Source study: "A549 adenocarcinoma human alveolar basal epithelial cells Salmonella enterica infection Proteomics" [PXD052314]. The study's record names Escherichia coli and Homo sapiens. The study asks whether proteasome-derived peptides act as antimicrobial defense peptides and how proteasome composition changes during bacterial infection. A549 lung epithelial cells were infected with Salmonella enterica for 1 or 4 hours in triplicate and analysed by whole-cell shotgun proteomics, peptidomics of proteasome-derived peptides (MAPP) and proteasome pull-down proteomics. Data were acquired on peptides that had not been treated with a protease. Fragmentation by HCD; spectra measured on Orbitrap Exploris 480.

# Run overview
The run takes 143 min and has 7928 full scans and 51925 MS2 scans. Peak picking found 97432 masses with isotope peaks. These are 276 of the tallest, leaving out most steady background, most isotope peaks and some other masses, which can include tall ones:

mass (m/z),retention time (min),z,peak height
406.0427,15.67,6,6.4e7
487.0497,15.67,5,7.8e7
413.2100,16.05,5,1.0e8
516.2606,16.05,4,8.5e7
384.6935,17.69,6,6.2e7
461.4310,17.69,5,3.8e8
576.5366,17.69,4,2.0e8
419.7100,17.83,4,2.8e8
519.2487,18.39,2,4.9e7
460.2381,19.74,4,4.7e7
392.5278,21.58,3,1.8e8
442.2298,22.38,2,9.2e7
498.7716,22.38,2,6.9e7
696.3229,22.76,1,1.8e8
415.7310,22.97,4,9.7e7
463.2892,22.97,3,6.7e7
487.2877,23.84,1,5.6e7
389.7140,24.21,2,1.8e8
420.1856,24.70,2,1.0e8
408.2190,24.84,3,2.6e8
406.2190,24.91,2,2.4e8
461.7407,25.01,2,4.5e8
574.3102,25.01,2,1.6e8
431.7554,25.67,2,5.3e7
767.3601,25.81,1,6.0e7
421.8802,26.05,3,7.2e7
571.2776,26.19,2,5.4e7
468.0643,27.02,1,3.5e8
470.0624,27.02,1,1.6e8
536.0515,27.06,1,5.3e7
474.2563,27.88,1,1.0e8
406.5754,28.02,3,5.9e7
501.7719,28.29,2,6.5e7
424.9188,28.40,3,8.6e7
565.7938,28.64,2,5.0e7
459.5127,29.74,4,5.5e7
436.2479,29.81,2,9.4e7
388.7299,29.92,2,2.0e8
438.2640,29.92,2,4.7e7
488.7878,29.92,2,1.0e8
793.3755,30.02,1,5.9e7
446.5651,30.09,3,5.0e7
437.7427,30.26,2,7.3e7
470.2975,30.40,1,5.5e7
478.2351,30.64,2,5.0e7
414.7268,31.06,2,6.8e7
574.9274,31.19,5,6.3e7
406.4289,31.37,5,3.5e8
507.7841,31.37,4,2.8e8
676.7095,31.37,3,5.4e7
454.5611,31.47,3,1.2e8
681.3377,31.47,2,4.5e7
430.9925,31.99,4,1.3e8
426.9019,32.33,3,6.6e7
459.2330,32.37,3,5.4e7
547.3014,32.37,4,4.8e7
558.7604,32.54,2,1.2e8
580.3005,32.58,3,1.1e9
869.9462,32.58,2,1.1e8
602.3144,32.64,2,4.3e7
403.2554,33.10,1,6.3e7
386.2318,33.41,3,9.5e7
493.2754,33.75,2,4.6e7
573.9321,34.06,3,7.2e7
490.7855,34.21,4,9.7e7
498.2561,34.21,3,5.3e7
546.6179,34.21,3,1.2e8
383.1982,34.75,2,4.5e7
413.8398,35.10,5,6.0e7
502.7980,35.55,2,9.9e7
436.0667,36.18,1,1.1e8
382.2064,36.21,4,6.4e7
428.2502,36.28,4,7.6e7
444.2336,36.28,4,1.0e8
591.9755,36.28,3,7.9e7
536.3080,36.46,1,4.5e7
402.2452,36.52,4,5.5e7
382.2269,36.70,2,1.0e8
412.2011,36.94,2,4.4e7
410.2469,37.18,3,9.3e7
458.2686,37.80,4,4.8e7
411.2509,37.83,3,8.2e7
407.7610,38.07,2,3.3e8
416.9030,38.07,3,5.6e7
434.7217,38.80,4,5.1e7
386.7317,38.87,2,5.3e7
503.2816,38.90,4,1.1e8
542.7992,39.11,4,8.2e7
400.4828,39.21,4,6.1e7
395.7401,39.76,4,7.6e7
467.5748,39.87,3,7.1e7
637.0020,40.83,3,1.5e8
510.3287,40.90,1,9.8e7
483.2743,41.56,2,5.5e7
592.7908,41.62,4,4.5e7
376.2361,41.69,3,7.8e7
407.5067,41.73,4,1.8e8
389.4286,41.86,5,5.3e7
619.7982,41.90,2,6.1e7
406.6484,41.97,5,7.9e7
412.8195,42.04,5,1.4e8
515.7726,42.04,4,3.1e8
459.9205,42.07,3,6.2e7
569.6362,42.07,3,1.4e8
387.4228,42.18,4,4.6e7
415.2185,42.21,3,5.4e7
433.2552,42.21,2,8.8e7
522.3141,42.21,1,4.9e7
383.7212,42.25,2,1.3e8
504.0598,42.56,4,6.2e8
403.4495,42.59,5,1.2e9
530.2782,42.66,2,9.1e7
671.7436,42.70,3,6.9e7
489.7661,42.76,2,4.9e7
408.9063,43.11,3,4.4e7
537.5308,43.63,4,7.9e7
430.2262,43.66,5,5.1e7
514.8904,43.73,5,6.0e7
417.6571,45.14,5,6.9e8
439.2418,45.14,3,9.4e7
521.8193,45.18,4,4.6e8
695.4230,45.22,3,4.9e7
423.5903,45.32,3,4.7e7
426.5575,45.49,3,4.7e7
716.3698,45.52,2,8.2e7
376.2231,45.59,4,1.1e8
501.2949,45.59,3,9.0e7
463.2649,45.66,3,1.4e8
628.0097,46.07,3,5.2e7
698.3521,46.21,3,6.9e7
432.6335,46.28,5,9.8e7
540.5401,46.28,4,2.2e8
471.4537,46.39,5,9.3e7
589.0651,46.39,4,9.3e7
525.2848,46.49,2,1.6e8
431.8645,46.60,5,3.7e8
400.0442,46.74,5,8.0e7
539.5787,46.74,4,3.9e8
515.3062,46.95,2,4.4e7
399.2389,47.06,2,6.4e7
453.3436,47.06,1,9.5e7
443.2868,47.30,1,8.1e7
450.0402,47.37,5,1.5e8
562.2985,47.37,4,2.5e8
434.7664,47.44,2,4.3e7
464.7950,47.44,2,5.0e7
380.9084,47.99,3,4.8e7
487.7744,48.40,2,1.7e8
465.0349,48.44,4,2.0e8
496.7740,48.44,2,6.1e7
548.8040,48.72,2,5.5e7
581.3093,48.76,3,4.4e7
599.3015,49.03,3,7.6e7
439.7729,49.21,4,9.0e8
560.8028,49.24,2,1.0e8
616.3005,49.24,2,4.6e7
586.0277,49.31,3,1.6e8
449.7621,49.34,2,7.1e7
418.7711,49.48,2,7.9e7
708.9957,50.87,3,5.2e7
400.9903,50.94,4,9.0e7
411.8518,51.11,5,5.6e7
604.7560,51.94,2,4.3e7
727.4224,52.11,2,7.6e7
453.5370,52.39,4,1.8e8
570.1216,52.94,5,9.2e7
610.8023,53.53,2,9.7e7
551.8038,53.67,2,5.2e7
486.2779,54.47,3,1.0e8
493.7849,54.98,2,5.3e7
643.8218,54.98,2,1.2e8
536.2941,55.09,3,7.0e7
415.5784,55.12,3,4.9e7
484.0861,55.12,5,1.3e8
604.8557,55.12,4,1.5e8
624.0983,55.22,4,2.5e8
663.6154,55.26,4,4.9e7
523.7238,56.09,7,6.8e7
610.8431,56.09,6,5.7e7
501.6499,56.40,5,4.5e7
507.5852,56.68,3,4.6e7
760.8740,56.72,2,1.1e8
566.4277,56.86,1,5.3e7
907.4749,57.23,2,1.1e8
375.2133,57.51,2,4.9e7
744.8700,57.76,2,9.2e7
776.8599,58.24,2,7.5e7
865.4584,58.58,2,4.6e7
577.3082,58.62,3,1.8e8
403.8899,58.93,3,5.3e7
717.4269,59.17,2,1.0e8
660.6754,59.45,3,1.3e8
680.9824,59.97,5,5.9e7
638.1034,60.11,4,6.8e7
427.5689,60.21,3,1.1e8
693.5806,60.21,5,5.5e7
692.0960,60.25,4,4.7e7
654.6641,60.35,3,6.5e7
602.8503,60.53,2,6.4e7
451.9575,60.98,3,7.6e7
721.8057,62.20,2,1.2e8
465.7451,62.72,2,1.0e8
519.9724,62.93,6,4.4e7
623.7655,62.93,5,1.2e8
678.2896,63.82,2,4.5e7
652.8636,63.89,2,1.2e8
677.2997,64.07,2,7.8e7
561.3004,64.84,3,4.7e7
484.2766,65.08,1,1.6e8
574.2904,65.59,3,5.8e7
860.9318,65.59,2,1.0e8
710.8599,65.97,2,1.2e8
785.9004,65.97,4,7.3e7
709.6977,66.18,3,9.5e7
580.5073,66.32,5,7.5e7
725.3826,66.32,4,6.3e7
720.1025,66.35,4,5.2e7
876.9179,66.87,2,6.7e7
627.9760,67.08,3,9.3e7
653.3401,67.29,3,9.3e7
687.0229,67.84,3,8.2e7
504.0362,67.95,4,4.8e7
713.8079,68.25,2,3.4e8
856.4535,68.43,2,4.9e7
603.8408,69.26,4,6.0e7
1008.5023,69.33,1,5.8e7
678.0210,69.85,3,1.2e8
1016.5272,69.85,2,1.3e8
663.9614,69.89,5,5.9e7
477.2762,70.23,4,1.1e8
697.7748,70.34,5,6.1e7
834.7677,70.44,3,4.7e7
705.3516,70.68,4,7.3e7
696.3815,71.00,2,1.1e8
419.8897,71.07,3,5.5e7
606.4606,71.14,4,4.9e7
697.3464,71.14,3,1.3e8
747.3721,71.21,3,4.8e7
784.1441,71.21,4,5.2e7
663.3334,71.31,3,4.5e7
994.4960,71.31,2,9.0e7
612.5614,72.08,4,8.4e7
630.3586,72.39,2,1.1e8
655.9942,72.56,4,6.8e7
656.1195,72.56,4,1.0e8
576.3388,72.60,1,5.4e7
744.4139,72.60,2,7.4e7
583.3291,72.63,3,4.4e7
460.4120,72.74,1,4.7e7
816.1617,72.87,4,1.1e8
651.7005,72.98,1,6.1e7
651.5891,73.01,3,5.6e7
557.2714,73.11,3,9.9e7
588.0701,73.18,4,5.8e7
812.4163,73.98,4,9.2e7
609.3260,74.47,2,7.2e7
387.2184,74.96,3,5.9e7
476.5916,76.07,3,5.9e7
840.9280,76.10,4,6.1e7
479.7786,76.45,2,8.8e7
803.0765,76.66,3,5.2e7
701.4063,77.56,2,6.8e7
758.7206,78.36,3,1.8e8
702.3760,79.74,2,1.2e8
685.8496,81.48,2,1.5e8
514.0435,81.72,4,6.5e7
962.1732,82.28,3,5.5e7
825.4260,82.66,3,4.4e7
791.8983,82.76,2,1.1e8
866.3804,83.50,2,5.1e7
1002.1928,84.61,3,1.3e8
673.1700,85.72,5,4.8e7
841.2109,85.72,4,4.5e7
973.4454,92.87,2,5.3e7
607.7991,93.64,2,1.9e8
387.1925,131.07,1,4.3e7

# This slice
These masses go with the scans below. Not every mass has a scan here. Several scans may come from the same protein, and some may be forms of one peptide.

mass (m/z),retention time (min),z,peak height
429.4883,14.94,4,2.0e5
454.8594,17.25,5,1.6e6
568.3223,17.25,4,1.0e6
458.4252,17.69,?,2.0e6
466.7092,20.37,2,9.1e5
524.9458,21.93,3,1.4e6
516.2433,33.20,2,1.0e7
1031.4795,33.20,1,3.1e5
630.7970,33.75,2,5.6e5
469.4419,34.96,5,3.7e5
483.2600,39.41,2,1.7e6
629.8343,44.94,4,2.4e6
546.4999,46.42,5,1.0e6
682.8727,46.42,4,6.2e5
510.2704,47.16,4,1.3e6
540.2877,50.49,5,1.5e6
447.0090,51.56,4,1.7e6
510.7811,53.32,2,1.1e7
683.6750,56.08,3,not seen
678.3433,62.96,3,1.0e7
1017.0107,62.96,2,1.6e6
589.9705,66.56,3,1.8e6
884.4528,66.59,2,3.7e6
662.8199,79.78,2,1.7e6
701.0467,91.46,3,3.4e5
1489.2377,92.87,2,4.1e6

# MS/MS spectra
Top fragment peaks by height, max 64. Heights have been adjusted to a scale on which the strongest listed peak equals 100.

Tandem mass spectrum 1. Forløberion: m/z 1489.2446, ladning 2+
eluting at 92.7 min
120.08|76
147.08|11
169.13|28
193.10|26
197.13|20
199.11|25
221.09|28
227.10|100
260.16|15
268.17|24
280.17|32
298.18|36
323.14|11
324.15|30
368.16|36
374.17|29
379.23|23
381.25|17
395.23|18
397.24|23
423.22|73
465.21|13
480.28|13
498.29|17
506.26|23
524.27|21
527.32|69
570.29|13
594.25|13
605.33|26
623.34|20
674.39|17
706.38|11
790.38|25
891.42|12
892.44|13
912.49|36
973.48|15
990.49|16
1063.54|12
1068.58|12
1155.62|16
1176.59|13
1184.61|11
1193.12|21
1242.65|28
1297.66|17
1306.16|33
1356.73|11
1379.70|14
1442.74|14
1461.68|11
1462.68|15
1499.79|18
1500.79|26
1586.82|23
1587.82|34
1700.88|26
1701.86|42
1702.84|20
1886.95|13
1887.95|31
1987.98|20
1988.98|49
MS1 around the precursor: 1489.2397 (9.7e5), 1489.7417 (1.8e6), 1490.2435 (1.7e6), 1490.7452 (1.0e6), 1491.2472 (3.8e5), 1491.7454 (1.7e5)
Peaks accounted for: nothing assigned
Best candidate: unknown

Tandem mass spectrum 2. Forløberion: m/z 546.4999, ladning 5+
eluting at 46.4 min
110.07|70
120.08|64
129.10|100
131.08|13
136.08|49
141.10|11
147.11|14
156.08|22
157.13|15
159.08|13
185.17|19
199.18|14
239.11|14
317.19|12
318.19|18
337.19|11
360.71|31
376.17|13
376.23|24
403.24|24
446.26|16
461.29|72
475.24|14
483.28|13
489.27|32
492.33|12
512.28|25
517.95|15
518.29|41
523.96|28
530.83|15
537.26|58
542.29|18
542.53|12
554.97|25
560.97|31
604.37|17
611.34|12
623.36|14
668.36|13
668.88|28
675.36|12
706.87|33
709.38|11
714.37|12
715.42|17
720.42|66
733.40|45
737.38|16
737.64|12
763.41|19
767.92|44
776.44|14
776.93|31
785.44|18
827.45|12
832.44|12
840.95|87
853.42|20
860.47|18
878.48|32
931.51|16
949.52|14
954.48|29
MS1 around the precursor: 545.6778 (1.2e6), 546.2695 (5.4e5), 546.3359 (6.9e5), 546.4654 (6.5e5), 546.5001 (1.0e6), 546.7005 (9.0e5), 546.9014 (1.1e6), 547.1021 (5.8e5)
Peaks accounted for:
110.07 H immonium
120.08 F immonium
129.10 y1-H2O
131.08 internal-GT-CO
147.11 y1
159.08 internal-GT
185.17 a2
360.71 y6++
376.17 internal-PMF
403.24 b10+++
446.26 b11+++
475.24 internal-PMFV
489.27 b12+++
492.33 y4
518.29 b13+++
530.83 b9++
560.97 b14+++
604.37 b10++
623.36 y5
668.88 b11++
720.42 y6
733.40 b12++
767.92 b13-H2O++
776.93 b13++
832.44 b14-NH3++
840.95 b14++
860.47 y8-H2O
878.48 y8
931.51 y9-H2O
949.52 y9
Best candidate: VLNRKRGHVFEESQVAGTPMFVVK (99%)
From: Elongation factor 2 (EEF2, P13639)

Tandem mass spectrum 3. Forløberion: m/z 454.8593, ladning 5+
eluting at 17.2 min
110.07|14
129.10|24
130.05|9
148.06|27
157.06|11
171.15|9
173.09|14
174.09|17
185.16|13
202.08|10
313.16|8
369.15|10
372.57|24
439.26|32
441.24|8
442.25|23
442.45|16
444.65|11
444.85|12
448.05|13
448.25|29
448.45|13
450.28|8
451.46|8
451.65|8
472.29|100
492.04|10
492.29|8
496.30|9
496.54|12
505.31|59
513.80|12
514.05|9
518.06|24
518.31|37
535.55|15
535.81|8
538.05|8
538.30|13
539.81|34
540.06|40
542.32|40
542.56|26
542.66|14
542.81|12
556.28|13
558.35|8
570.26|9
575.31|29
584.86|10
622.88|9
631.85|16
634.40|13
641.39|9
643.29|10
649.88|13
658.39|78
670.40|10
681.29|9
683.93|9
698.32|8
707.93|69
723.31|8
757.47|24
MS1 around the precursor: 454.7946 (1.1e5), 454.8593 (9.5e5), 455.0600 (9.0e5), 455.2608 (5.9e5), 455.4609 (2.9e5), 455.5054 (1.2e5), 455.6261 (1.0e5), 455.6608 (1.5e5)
Peaks accounted for:
130.05 y1-H2O
148.06 y1
174.09 a2
202.08 b2
372.57 y9+++
439.26 y11+++
451.46 prec-NH3^5
451.65 prec-NH3^5 isotope
472.29 y12+++
505.31 y13+++
558.35 y9++
622.88 y10++
649.88 y11-NH3++
658.39 y11++
707.93 y12++
757.47 y13++
Best candidate: NSSRPSQVVAETRKRKGLKE (90%)
From: Elongation factor 2 (EEF2, P13639)

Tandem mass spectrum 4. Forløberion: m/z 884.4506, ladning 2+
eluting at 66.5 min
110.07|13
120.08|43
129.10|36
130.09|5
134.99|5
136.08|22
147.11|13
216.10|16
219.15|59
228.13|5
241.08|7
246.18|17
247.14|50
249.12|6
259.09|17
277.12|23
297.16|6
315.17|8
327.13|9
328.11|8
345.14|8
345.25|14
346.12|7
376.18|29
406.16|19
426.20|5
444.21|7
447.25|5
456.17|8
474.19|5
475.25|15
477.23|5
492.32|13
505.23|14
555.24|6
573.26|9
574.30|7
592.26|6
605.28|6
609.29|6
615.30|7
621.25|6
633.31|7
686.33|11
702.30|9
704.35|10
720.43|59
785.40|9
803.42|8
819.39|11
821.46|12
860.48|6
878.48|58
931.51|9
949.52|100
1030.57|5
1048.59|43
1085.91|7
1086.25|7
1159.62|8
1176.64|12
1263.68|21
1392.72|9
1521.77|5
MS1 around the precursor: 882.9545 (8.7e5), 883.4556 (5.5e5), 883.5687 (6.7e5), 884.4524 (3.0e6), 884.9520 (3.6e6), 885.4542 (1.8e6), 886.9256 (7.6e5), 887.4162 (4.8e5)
Relative to scan 2, this peptide measures about 960.58 Da lighter. The peaks in common include scan 2's y1, y4, y8 and y9.
Peaks accounted for:
120.08 F immonium
129.10 y1-H2O
130.09 y1-NH3
147.11 y1
216.10 internal-SQ
219.15 a2
228.13 internal-QV
241.08 internal-EE-H2O
246.18 y2
247.14 b2
249.12 internal-FE-CO
259.09 internal-EE
277.12 internal-FE
297.16 internal-SQV-H2O
315.17 internal-SQV
327.13 internal-ESQ-H2O
328.11 internal-EES-H2O
345.14 internal-ESQ
345.25 y3
346.12 internal-EES
376.18 b3
406.16 internal-FEE
474.19 internal-EESQ
477.23 a4
492.32 y4
505.23 b4
574.30 internal-PMFVV
592.26 b5
819.39 b7
821.46 y7
860.48 y8-H2O
878.48 y8
931.51 y9-H2O
949.52 y9
1048.59 y10
1159.62 y11-NH3
1176.64 y11
1263.68 y12
1392.72 y13
1521.77 y14
Best candidate: VFEESQVAGTPMFVVK (99%)
From: Elongation factor 2 (EEF2, P13639)

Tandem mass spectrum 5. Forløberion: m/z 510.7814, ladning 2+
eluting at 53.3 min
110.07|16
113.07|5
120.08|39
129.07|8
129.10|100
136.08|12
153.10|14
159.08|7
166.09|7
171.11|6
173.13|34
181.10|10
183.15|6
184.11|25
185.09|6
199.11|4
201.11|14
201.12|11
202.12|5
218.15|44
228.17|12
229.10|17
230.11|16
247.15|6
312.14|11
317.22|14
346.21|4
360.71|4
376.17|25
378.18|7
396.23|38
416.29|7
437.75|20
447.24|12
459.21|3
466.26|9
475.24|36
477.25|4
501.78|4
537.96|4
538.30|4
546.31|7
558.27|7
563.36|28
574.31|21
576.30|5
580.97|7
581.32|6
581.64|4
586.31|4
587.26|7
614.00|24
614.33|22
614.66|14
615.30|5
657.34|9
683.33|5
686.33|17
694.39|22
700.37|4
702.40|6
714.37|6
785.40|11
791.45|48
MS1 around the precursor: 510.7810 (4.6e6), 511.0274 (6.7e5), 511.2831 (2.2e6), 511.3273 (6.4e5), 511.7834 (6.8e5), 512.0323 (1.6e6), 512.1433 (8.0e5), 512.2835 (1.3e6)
Peaks accounted for:
120.08 F immonium
129.07 b2
201.12 y2-NH3
202.12 a3
218.15 y2
230.11 b3
317.22 y3
346.21 internal-FVV
376.17 internal-PMF
378.18 internal-MFV
396.23 y7++
416.29 y4
437.75 y8-H2O++
466.26 b9++
475.24 internal-PMFV
477.25 internal-MFVV
501.78 prec-H2O++
563.36 y5
574.31 internal-PMFVV
686.33 b7-H2O
694.39 y6
702.40 internal-PMFVVK
785.40 b8-H2O
791.45 y7
Best candidate: AGTPMFVVKA (99%)
From: Elongation factor 2 (EEF2, P13639)

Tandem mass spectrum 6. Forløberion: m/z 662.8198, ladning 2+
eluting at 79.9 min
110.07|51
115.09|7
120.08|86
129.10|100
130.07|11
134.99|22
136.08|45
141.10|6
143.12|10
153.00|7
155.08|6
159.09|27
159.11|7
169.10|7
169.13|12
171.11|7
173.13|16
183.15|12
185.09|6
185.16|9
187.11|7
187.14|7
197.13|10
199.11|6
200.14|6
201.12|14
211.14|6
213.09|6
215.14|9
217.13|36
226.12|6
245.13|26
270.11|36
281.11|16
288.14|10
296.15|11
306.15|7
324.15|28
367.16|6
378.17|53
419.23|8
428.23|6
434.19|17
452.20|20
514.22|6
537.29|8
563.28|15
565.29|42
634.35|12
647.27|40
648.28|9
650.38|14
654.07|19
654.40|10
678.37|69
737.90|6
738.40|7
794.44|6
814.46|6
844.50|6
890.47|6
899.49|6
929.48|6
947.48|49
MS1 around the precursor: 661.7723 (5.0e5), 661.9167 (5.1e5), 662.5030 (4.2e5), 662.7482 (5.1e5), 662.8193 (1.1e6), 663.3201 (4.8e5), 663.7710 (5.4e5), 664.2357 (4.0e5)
Peaks accounted for:
110.07 H immonium
120.08 F immonium
155.08 internal-PG
159.09 W immonium
183.15 internal-LP-CO
185.09 internal-DP-CO
211.14 internal-LP
213.09 internal-DP
217.13 internal-PF-CO
245.13 internal-PF
270.11 internal-PGD
281.11 y2
296.15 a2
324.15 b2
367.16 internal-PGDP
378.17 y3
428.23 internal-WQI
434.19 b3-H2O
452.20 b3
537.29 a4
565.29 b4
647.27 y6
650.38 a5
678.37 b5
947.48 b8
Best candidate: HWQILPGDPFD (99%)
From: Elongation factor 2 (EEF2, P13639)

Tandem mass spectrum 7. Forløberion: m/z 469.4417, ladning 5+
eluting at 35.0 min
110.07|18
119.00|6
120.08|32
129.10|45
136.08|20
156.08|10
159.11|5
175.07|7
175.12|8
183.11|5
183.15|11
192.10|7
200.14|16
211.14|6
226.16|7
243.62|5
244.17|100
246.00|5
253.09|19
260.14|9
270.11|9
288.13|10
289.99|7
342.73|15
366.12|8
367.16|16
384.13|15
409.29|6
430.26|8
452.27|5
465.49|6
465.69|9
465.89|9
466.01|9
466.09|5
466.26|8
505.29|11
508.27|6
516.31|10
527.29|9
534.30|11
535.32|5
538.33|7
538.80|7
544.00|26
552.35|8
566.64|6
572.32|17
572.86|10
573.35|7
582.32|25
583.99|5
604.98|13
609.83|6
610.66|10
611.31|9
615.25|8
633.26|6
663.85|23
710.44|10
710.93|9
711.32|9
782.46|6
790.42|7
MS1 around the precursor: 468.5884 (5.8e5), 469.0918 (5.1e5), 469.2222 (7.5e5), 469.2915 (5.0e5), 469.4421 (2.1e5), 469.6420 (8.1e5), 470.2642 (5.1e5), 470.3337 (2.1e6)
Peaks accounted for:
120.08 F immonium
175.12 y1
270.11 b3
367.16 b4
430.26 y7++
505.29 y13+++
534.30 y14+++
572.32 y15+++
610.66 y16+++
Best candidate: PGDPFDNSSRPSQVVAETRKR (90%)
From: Elongation factor 2 (EEF2, P13639)

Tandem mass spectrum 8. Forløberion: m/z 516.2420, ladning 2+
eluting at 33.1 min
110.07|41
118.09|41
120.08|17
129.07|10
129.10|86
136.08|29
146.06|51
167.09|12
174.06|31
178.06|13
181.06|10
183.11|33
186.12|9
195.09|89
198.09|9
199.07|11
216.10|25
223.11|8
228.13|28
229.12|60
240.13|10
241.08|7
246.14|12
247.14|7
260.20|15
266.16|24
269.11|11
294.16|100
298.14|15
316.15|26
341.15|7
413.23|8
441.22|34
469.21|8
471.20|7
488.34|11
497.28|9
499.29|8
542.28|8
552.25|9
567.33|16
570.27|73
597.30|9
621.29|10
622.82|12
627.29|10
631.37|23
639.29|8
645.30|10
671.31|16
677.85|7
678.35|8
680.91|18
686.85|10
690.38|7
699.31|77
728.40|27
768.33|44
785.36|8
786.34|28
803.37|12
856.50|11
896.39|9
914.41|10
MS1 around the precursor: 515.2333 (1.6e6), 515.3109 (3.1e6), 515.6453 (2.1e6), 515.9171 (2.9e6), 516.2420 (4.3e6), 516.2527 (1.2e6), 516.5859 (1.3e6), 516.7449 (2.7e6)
Peaks accounted for:
110.07 H immonium
118.09 y1
120.08 F immonium
167.09 a2
195.09 b2
198.09 internal-SQ-H2O
216.10 internal-SQ
228.13 y2-H2O
229.12 y2-NH3
246.14 y2
247.14 internal-VF
266.16 a3
294.16 b3
316.15 y3-NH3
341.15 b6-H2O++
413.23 a4
441.22 b4
542.28 a5
552.25 b5-H2O
570.27 b5
671.31 a6
699.31 b6
768.33 b7-H2O
786.34 b7
896.39 b8-H2O
Best candidate: GHVFEESQV (99%)
From: Elongation factor 2 (EEF2, P13639)

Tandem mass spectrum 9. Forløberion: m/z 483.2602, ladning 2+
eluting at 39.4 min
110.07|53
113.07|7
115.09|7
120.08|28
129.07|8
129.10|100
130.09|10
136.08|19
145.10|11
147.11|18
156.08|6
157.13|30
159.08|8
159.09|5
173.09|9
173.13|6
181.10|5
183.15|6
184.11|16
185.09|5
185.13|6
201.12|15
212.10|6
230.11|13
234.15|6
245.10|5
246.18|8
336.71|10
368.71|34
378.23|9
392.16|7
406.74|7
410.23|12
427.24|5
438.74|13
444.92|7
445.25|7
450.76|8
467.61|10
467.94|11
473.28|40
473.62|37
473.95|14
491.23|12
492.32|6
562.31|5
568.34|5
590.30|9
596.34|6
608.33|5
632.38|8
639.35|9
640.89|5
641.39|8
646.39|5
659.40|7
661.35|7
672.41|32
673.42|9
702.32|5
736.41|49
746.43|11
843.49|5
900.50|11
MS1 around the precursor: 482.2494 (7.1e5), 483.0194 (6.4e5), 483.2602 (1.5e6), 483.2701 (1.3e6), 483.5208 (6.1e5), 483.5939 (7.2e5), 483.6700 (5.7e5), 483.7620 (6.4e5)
Relative to scan 5, this peptide measures about 55.04 Da lighter. Shared peaks include scan 5's b2 and b3. Moved by the same mass, divided by the ion's charge: scan 5's y6 to 639.35 (y5 here), y7 to 736.41 (y6 here), y7++ to 368.71 (y6++ here).
Peaks accounted for:
120.08 F immonium
129.07 b2
129.10 y1-H2O
130.09 y1-NH3
147.11 y1
212.10 b3-H2O
230.11 b3
246.18 y2
336.71 y6-CH4SO++
368.71 y6++
392.16 internal-PM(ox)F
410.23 y7-H2O++
438.74 y8-H2O++
491.23 internal-PM(ox)FV
492.32 y4
590.30 internal-PM(ox)FVV
639.35 y5
672.41 y6-CH4SO
702.32 b7-H2O
736.41 y6
Best candidate: AGTPM(ox)FVVK (99%)
From: Elongation factor 2 (EEF2, P13639)
Probable co-eluting peptide: AITATQKTVDGPSGKLWR (4+, m/z 483.02): b2 185.13, y5 659.40, y6 746.43, y7 843.49, y8 900.50

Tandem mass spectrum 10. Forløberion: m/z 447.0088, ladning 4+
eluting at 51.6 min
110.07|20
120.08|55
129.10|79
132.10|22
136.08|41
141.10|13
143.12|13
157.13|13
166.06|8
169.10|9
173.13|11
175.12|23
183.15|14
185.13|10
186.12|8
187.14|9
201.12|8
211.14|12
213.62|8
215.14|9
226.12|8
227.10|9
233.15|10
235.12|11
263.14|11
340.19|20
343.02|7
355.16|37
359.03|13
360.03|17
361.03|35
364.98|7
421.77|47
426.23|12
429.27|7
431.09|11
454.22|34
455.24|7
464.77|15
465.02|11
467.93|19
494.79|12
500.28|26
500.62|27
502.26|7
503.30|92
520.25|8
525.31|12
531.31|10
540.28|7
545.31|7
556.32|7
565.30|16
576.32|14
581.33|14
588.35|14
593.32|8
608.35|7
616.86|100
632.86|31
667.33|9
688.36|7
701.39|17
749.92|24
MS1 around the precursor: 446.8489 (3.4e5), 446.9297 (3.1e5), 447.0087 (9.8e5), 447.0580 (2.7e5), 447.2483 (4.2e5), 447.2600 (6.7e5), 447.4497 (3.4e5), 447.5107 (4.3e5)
Peaks accounted for:
136.08 Y immonium
175.12 y1
227.10 b2
355.16 b3
421.77 y7++
454.22 b4
494.79 y8-NH3++
503.30 y8++
588.35 y10++
608.35 y11-NH3++
616.86 y11++
667.33 b7
Best candidate: PEQVVGGIYGVLNRKR (99%)
From: Elongation factor 2 (EEF2, P13639)

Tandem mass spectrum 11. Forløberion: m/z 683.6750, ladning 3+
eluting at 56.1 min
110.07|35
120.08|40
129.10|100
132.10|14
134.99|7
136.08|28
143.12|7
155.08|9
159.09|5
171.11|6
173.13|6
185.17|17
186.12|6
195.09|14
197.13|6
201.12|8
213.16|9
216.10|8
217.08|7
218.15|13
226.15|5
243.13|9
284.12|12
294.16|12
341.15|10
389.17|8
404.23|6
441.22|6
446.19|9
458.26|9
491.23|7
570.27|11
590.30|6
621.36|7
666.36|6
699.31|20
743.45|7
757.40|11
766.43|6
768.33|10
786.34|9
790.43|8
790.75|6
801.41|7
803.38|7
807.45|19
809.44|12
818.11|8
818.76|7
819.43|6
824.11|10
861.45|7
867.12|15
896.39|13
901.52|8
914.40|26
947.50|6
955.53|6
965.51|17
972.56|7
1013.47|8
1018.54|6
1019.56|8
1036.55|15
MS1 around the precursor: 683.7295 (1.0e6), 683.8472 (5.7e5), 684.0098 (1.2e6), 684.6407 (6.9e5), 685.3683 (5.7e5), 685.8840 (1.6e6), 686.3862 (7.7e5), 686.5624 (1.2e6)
Against scan 8, the neutral mass is about 1017.53 Da heavier. Recurring here: that scan's b2, b3, b4, b5, b6 and b7.
Peaks accounted for:
110.07 H immonium
120.08 F immonium
195.09 b2
201.12 y2-NH3
218.15 y2
294.16 b3
404.23 y7++
441.22 b4
491.23 internal-PM(ox)FV
570.27 b5
590.30 internal-PM(ox)FVV
699.31 b6
743.45 y7-CH4SO
768.33 b7-H2O
786.34 b7
807.45 y7
896.39 b8-H2O
901.52 y9-CH4SO
914.40 b8
947.50 y9-H2O
965.51 y9
1013.47 b9
1018.54 y10-H2O
1036.55 y10
Best candidate: GHVFEESQVAGTPM(ox)FVVKA (99%)
From: Elongation factor 2 (EEF2, P13639)

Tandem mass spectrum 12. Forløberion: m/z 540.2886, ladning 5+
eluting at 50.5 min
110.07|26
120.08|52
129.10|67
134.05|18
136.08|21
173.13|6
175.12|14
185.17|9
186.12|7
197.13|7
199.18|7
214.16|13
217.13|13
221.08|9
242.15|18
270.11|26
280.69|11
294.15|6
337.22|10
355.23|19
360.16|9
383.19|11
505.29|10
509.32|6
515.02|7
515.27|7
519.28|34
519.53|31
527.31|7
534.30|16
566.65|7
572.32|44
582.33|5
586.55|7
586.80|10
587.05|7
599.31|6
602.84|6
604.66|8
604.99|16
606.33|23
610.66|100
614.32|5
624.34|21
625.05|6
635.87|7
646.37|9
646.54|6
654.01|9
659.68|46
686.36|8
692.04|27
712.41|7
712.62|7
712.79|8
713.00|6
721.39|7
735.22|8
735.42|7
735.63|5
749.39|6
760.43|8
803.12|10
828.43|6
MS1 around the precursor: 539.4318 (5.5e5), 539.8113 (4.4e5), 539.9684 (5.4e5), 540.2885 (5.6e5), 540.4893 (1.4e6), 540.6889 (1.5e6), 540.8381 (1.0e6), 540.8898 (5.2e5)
Against scan 7, this peptide measures about 354.23 Da heavier. The peaks in common include that scan's y1, y13+++, y14+++, y15+++ and y16+++. Shifted by that mass: scan 7's b3 to 624.34 (b6 here), b4 to 721.39 (b7 here).
Peaks accounted for:
120.08 F immonium
175.12 y1
214.16 a2
242.15 b2
270.11 internal-PGD
280.69 y4++
337.22 b3-H2O
355.23 b3
360.16 internal-DPF
383.19 internal-LPGD
505.29 y13+++
509.32 b5
534.30 y14+++
572.32 y15+++
606.33 b6-H2O
610.66 y16+++
624.34 b6
635.87 y11++
659.68 y17+++
692.04 y18+++
721.39 b7
749.39 y20+++
Best candidate: QILPGDPFDNSSRPSQVVAETRKR (99%)
From: Elongation factor 2 (EEF2, P13639)

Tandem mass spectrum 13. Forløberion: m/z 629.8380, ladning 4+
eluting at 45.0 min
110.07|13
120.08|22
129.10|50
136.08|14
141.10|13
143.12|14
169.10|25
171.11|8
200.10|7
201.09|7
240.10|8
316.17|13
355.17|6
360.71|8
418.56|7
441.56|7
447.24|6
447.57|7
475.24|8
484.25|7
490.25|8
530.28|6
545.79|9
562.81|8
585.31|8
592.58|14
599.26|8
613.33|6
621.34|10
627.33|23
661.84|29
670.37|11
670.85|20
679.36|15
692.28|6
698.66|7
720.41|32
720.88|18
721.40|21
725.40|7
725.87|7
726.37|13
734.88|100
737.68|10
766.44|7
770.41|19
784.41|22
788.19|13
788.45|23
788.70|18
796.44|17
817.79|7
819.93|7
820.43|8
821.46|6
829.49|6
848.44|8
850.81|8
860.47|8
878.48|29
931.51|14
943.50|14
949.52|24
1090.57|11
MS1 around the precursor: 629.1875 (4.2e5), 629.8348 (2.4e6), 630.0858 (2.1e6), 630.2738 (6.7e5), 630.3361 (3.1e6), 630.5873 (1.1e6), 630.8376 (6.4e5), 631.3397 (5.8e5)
Against scan 2, the neutral mass is about 212.14 Da lighter. The peaks in common include scan 2's y6, y6++, y8 and y9. Shifted by that mass, divided by the ion's charge: that scan's b11++ to 562.81 (b9++ here), b12++ to 627.33 (b10++ here), b12+++ to 418.56 (b10+++ here), b13++ to 670.85 (b11++ here), b13+++ to 447.57 (b11+++ here).
Peaks accounted for:
110.07 H immonium
120.08 F immonium
129.10 y1-H2O
143.12 internal-VA-CO
171.11 internal-VA
360.71 y6++
418.56 b10+++
447.57 b11+++
475.24 internal-PMFV
490.25 b12+++
562.81 b9++
627.33 b10++
661.84 b11-H2O++
670.85 b11++
720.41 y6
725.87 b12-H2O++
734.88 b12++
784.41 b13++
819.93 b14++
820.43 b14++ isotope
821.46 y7
848.44 b15++
860.47 y8-H2O
878.48 y8
931.51 y9-H2O
949.52 y9
Best candidate: NRKRGHVFEESQVAGTPMFVVK (90%)
From: Elongation factor 2 (EEF2, P13639)

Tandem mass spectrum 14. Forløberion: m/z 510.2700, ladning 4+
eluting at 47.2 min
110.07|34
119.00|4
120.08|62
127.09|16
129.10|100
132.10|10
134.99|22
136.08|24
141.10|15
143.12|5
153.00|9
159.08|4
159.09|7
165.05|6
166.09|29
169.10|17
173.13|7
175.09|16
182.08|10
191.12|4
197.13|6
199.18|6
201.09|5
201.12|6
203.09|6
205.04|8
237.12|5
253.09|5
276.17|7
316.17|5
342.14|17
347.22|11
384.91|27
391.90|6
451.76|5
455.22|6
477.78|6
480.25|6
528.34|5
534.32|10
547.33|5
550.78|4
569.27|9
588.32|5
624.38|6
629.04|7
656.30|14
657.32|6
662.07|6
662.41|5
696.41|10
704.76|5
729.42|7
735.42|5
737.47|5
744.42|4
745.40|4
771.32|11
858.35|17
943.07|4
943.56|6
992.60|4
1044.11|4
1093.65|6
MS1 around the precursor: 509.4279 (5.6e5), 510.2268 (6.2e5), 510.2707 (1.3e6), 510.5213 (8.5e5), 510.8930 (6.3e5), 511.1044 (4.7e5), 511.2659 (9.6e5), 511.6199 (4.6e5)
Peaks accounted for:
110.07 H immonium
120.08 F immonium
141.10 a2
169.10 b2
316.17 b3
342.14 y3
455.22 y4
477.78 b9++
534.32 b10++
569.27 y5
656.30 y6
771.32 y7
858.35 y8
Best candidate: PAFKPGEKVLLSDSNLHDA (99%)
From: Anamorsin (CIAPIN1, Q6FI81)

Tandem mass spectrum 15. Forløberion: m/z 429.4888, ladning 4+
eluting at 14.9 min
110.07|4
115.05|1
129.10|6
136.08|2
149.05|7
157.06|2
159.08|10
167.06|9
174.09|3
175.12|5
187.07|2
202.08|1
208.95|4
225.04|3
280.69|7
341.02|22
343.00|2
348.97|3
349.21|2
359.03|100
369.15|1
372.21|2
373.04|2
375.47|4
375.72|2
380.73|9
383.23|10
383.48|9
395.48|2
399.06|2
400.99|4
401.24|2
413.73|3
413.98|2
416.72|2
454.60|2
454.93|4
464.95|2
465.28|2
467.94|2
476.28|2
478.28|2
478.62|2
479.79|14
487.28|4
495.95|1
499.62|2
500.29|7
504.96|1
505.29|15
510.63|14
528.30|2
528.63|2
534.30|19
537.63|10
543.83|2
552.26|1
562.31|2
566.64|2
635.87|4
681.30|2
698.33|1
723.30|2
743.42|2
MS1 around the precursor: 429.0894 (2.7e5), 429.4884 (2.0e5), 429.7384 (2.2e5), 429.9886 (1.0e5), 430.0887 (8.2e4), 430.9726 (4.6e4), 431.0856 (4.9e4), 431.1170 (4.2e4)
Relative to scan 3, this peptide measures about 555.33 Da lighter. The peaks in common include that scan's b2. Moved by the same mass, divided by the ion's charge: scan 3's y9++ to 280.69 (y4++ here), y11++ to 380.73 (y6++ here), y13++ to 479.79 (y8++ here).
Peaks accounted for:
174.09 a2
175.12 y1
202.08 b2
280.69 y4++
372.21 y6-NH3++
380.73 y6++
476.28 y12+++
479.79 y8++
505.29 y13+++
534.30 y14+++
543.83 y9++
635.87 y11++
743.42 y6-NH3
Best candidate: NSSRPSQVVAETRKR (99%)
From: Elongation factor 2 (EEF2, P13639)

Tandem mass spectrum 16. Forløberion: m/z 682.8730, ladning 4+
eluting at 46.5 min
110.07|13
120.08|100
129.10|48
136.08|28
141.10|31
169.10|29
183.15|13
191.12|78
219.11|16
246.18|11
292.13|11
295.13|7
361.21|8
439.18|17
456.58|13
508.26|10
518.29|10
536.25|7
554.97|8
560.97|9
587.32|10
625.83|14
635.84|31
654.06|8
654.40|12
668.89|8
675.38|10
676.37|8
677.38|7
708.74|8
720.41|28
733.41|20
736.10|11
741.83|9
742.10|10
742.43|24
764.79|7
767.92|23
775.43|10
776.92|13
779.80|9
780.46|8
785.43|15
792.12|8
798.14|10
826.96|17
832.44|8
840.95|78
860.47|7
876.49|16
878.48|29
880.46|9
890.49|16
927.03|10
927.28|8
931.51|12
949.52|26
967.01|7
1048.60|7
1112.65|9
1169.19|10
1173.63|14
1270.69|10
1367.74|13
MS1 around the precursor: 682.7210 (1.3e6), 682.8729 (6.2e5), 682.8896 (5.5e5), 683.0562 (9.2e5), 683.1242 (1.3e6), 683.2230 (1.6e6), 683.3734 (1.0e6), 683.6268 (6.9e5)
The same neutral mass as scan 2, in a different charge state and at about the same time. Recurring here: that scan's b12++, b13++, b13+++, b14++, b14+++, y6, y8 and y9.
Peaks accounted for:
110.07 H immonium
120.08 F immonium
129.10 y1-H2O
246.18 y2
518.29 b13+++
560.97 b14+++
668.89 b11++
720.41 y6
733.41 b12++
767.92 b13-H2O++
776.92 b13++
832.44 b14-NH3++
840.95 b14++
860.47 y8-H2O
878.48 y8
890.49 b15++
931.51 y9-H2O
949.52 y9
1048.60 y10
Best candidate: VLNRKRGHVFEESQVAGTPMFVVK (90%)
From: Elongation factor 2 (EEF2, P13639)

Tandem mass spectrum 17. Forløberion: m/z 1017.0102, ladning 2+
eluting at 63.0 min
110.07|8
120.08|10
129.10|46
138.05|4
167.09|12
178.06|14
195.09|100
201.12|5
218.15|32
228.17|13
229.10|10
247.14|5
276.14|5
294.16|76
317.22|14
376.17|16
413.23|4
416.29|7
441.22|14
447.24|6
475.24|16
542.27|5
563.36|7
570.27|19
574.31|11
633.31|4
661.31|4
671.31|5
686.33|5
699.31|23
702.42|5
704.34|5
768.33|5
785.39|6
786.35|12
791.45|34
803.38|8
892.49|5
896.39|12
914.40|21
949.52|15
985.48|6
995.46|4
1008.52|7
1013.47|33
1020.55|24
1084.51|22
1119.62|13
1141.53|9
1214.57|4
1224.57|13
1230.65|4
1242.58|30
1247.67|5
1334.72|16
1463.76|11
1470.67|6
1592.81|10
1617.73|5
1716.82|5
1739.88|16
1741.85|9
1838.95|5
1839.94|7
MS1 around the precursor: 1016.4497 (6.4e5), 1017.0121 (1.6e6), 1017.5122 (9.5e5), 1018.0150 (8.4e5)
Relative to scan 11, the neutral mass is about 16.00 Da lighter. Shared peaks include scan 11's b3, b4, b5, b6, b7, b8, b9 and y2. Moved by the same mass: that scan's y7 to 791.45, y9 to 949.52, y10 to 1020.55.
Peaks accounted for:
110.07 H immonium
120.08 F immonium
167.09 a2
195.09 b2
201.12 y2-NH3
218.15 y2
228.17 internal-VK
229.10 internal-PM
247.14 internal-VF
276.14 b3-H2O
294.16 b3
317.22 y3
376.17 internal-PMF
413.23 a4
416.29 y4
441.22 b4
475.24 internal-PMFV
542.27 a5
563.36 y5
570.27 b5
574.31 internal-PMFVV
661.31 b13-H2O++
671.31 a6
699.31 b6
768.33 b7-H2O
786.35 b7
791.45 y7
892.49 y8
896.39 b8-H2O
914.40 b8
949.52 y9
985.48 a9
995.46 b9-H2O
1013.47 b9
1020.55 y10
1084.51 b10
1119.62 y11
1141.53 b11
1214.57 a12
1224.57 b12-H2O
1230.65 y12-NH3
1242.58 b12
1247.67 y12
1334.72 y13
1463.76 y14
1470.67 b14
1592.81 y15
1617.73 b15
1716.82 b16
1739.88 y16
1838.95 y17
1839.94 y17 isotope
Best candidate: GHVFEESQVAGTPMFVVKA (99%)
From: Elongation factor 2 (EEF2, P13639)

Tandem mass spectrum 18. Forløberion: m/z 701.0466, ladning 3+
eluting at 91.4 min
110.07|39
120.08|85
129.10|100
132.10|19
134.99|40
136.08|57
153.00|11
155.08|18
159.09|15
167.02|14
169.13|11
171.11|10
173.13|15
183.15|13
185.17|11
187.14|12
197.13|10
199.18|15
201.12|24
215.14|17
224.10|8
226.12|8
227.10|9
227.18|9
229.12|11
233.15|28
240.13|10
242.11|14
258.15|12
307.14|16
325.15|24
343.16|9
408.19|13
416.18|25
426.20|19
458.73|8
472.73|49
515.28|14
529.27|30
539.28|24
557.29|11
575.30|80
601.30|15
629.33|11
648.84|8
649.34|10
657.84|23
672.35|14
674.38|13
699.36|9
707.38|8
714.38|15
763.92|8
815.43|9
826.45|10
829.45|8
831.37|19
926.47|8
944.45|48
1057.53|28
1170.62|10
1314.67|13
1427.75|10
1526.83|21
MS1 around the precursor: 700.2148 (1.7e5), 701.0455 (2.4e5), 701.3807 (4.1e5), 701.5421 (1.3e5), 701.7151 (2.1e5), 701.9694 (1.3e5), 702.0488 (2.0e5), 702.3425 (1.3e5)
Peaks accounted for:
110.07 H immonium
120.08 F immonium
132.10 y1
155.08 internal-PG
169.13 internal-VP-CO
171.11 internal-GL
173.13 internal-LS-CO
197.13 internal-VP
199.18 internal-II-CO
201.12 internal-LS
215.14 y2-H2O
224.10 internal-PGS-H2O
227.18 internal-II
229.12 internal-DI
233.15 y2
240.13 internal-KE-H2O
242.11 internal-PGS
258.15 internal-KE
343.16 internal-PGST
416.18 b7++
472.73 b8++
529.27 b9++
557.29 y6-H2O
575.30 y6
629.33 b11++
648.84 b12-H2O++
649.34 b12-H2O++ isotope
657.84 b12++
674.38 y7
714.38 b13++
763.92 b14++
831.37 b7
926.47 b18-NH3++
944.45 b8
1057.53 b9
1170.62 b10
1314.67 b12
1427.75 b13
1526.83 b14
Best candidate: HKESSFDIILSGLVPGSTTL (99%)
From: Anamorsin (CIAPIN1, Q6FI81)

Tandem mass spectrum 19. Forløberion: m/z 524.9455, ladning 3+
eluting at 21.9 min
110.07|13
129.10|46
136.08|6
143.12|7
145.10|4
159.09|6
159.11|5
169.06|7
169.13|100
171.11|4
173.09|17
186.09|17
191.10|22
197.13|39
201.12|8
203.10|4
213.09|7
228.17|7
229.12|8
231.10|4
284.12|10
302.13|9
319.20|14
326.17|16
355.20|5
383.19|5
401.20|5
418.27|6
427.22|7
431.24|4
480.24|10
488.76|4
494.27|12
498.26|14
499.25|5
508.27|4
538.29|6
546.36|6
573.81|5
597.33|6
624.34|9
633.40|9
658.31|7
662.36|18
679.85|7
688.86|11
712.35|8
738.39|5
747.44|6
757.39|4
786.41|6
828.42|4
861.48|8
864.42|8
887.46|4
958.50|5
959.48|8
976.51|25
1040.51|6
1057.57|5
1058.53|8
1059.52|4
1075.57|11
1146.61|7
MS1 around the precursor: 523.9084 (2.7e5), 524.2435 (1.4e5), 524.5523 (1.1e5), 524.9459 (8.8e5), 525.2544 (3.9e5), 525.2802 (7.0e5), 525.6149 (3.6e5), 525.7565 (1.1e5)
Peaks accounted for:
143.12 internal-AV-CO
169.13 a2
171.11 internal-AV
173.09 y2-H2O
191.10 y2
197.13 b2
201.12 y4-NH3++
203.10 internal-ET-CO
213.09 internal-ET-H2O
228.17 internal-KV
229.12 internal-VE
231.10 internal-ET
284.12 internal-ETA-H2O
302.13 internal-ETA
319.20 y3
326.17 b3
401.20 internal-VETA
418.27 y4
427.22 b4
431.24 y8++
480.24 b5-H2O
488.76 y9++
498.26 b5
538.29 y10++
546.36 y5
573.81 y11++
597.33 b6
624.34 y12++
633.40 y6
679.85 y13-H2O++
688.86 y13++
712.35 b7
738.39 y14++
747.44 y7
861.48 y8
958.50 y9-H2O
959.48 y9-NH3
976.51 y9
1057.57 y10-H2O
1075.57 y10
1146.61 y11
Best candidate: PVETAVDNNSKVKTA (99%)
From: Anamorsin (CIAPIN1, Q6FI81)

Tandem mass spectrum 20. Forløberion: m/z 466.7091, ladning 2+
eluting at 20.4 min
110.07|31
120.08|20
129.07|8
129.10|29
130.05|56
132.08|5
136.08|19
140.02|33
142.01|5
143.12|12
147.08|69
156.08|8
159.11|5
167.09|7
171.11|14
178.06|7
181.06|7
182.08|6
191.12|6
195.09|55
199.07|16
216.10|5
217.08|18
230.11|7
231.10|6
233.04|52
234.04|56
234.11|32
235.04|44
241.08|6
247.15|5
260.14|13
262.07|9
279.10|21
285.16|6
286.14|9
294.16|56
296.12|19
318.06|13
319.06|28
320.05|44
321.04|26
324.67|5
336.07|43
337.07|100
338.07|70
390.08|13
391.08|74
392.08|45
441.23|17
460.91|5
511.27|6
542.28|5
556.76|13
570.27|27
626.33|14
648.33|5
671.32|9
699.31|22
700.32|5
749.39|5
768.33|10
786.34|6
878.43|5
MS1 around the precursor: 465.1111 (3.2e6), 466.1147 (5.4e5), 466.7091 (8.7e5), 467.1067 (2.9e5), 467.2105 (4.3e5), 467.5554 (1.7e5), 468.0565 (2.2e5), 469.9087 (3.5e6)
Compared with scan 8, this peptide measures about 99.07 Da lighter. Shared peaks include scan 8's b2, b3, b4, b5, b6 and b7. Moved by the same mass: scan 8's y2 to 147.08 (y1 here).
Peaks accounted for:
110.07 H immonium
120.08 F immonium
129.07 y1-H2O
130.05 y1-NH3
147.08 y1
167.09 a2
195.09 b2
216.10 y2-H2O
217.08 y2-NH3
234.11 y2
294.16 b3
441.23 b4
542.28 a5
570.27 b5
671.32 a6
699.31 b6
768.33 b7-H2O
786.34 b7
Best candidate: GHVFEESQ (99%)
From: Elongation factor 2 (EEF2, P13639)

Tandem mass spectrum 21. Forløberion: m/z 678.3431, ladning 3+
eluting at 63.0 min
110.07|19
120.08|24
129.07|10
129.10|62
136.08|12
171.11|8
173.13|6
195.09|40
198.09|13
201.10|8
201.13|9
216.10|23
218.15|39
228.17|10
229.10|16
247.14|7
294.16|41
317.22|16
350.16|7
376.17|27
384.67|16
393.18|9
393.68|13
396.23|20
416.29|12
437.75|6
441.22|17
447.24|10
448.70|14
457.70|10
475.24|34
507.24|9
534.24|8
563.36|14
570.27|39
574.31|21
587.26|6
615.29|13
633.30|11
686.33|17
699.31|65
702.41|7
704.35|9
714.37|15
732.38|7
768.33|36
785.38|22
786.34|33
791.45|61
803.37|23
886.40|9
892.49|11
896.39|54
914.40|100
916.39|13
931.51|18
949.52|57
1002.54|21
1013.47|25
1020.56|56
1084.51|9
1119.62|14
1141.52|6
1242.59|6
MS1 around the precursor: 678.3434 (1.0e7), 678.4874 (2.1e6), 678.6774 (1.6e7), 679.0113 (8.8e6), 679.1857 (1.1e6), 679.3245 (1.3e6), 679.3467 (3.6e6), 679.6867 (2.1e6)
Same neutral mass as scan 17, in a different charge state and at about the same time. Recurring here: that scan's y3, y4, y5, y7, y8, y9, y10 and y11.
Peaks accounted for:
110.07 H immonium
120.08 F immonium
129.07 internal-AG
171.11 internal-VA
195.09 b2
198.09 internal-SQ-H2O
201.13 y2-NH3
216.10 internal-SQ
218.15 y2
228.17 internal-VK
229.10 internal-PM
247.14 internal-VF
294.16 b3
317.22 y3
350.16 b6++
376.17 internal-PMF
384.67 b7-H2O++
393.68 b7++
396.23 y7++
416.29 y4
437.75 y8-H2O++
441.22 b4
448.70 b8-H2O++
457.70 b8++
475.24 internal-PMFV
507.24 b9++
563.36 y5
570.27 b5
574.31 internal-PMFVV
699.31 b6
732.38 y14++
768.33 b7-H2O
786.34 b7
791.45 y7
886.40 a8
892.49 y8
896.39 b8-H2O
914.40 b8
931.51 y9-H2O
949.52 y9
1002.54 y10-H2O
1013.47 b9
1020.56 y10
1084.51 b10
1119.62 y11
1141.52 b11
1242.59 b12
Best candidate: GHVFEESQVAGTPMFVVKA (99%)
From: Elongation factor 2 (EEF2, P13639)

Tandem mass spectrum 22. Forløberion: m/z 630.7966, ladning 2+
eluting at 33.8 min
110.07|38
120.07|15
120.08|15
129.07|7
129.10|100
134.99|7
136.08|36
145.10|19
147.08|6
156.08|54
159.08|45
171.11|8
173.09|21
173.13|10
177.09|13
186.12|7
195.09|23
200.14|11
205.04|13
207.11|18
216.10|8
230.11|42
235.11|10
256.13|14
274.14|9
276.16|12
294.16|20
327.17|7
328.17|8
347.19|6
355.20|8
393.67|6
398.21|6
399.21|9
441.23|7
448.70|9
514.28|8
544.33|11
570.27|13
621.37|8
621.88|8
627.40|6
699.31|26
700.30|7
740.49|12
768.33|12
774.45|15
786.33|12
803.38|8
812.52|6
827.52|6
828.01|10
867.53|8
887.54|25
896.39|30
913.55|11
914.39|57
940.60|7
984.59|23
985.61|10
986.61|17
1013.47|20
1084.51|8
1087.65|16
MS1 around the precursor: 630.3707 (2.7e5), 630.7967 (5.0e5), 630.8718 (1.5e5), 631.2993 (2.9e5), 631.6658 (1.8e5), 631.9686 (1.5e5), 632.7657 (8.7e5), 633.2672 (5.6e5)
Compared with scan 8, this peptide measures about 229.11 Da heavier. The peaks in common include scan 8's b2, b3, b4, b5, b6 and b7. Moved by the same mass: scan 8's y1 to 347.19 (y4 here).
Peaks accounted for:
110.07 H immonium
120.07 y1
120.08 F immonium
159.08 y2-H2O
177.09 y2
195.09 b2
230.11 y3-H2O
294.16 b3
347.19 y4
393.67 b7++
441.23 b4
448.70 b8-H2O++
570.27 b5
699.31 b6
768.33 b7-H2O
786.33 b7
896.39 b8-H2O
914.39 b8
1013.47 b9
1084.51 b10
Best candidate: GHVFEESQVAGT (99%)
From: Elongation factor 2 (EEF2, P13639)

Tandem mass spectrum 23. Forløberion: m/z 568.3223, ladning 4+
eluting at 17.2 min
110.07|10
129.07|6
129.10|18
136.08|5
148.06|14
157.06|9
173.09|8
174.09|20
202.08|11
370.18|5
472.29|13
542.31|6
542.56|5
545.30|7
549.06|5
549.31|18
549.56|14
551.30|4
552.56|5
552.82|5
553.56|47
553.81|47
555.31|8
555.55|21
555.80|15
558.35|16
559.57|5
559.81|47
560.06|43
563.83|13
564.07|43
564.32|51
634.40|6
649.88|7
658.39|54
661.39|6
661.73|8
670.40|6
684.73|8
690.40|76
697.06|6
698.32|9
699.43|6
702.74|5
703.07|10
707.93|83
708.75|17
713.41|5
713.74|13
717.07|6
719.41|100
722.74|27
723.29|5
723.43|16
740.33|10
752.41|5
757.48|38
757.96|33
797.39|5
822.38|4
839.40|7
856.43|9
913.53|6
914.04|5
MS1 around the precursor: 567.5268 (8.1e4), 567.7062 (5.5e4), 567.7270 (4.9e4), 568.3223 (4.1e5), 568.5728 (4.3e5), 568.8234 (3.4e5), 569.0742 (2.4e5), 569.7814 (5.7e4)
Same neutral mass as scan 3, in a different charge state and at about the same time. Shared peaks include scan 3's b2, y1, y9++, y11++, y12++ and y12+++.
Peaks accounted for:
148.06 y1
174.09 a2
202.08 b2
370.18 b7-H2O++
472.29 y12+++
558.35 y9++
563.83 prec-H2O++++
564.07 prec-NH3++++
564.32 prec-NH3++++ isotope
649.88 y11-NH3++
658.39 y11++
661.39 y17+++
661.73 y17+++ isotope
690.40 y18+++
707.93 y12++
719.41 y19+++
740.33 b7-NH3
839.40 b8-NH3
856.43 b8
913.53 y16++
Best candidate: NSSRPSQVVAETRKRKGLKE (90%)
From: Elongation factor 2 (EEF2, P13639)

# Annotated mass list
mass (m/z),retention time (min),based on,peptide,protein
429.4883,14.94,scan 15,NSSRPSQVVAETRKR,EEF2
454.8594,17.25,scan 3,NSSRPSQVVAETRKRKGLKE,EEF2
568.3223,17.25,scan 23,NSSRPSQVVAETRKRKGLKE,EEF2
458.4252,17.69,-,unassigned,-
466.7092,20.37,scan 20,GHVFEESQ,EEF2
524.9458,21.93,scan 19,PVETAVDNNSKVKTA,CIAPIN1
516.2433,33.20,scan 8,GHVFEESQV,EEF2
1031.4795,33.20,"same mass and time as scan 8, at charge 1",GHVFEESQV,EEF2
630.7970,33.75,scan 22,GHVFEESQVAGT,EEF2
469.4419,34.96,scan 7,PGDPFDNSSRPSQVVAETRKR,EEF2
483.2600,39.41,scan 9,AGTPM(ox)FVVK,EEF2
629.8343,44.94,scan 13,NRKRGHVFEESQVAGTPMFVVK,EEF2
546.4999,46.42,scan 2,VLNRKRGHVFEESQVAGTPMFVVK,EEF2
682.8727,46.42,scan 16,VLNRKRGHVFEESQVAGTPMFVVK,EEF2
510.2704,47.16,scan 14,PAFKPGEKVLLSDSNLHDA,CIAPIN1
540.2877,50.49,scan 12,QILPGDPFDNSSRPSQVVAETRKR,EEF2
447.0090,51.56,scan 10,PEQVVGGIYGVLNRKR,EEF2
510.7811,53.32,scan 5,AGTPMFVVKA,EEF2
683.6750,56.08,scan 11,GHVFEESQVAGTPM(ox)FVVKA,EEF2
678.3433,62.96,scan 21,GHVFEESQVAGTPMFVVKA,EEF2
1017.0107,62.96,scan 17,GHVFEESQVAGTPMFVVKA,EEF2
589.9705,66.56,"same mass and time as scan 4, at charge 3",VFEESQVAGTPMFVVK,EEF2
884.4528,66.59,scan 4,VFEESQVAGTPMFVVK,EEF2
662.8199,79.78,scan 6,HWQILPGDPFD,EEF2
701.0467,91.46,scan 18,HKESSFDIILSGLVPGSTTL,CIAPIN1
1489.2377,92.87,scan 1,unassigned,-

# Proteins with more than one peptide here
- Scans 2, 3, 4, 5, 6, 7, 8, 9, 10, 11, 12, 13, 15, 16, 17, 20, 21, 22 and 23: 15 peptides of Elongation factor 2 (EEF2, P13639). These scans cover residues 752-786 and 816-846 of its 858 residues.
- Scans 14, 18 and 19: 3 peptides of Anamorsin (CIAPIN1, Q6FI81). These scans cover residues 55-74, 98-112 and 294-312 of its 312 residues.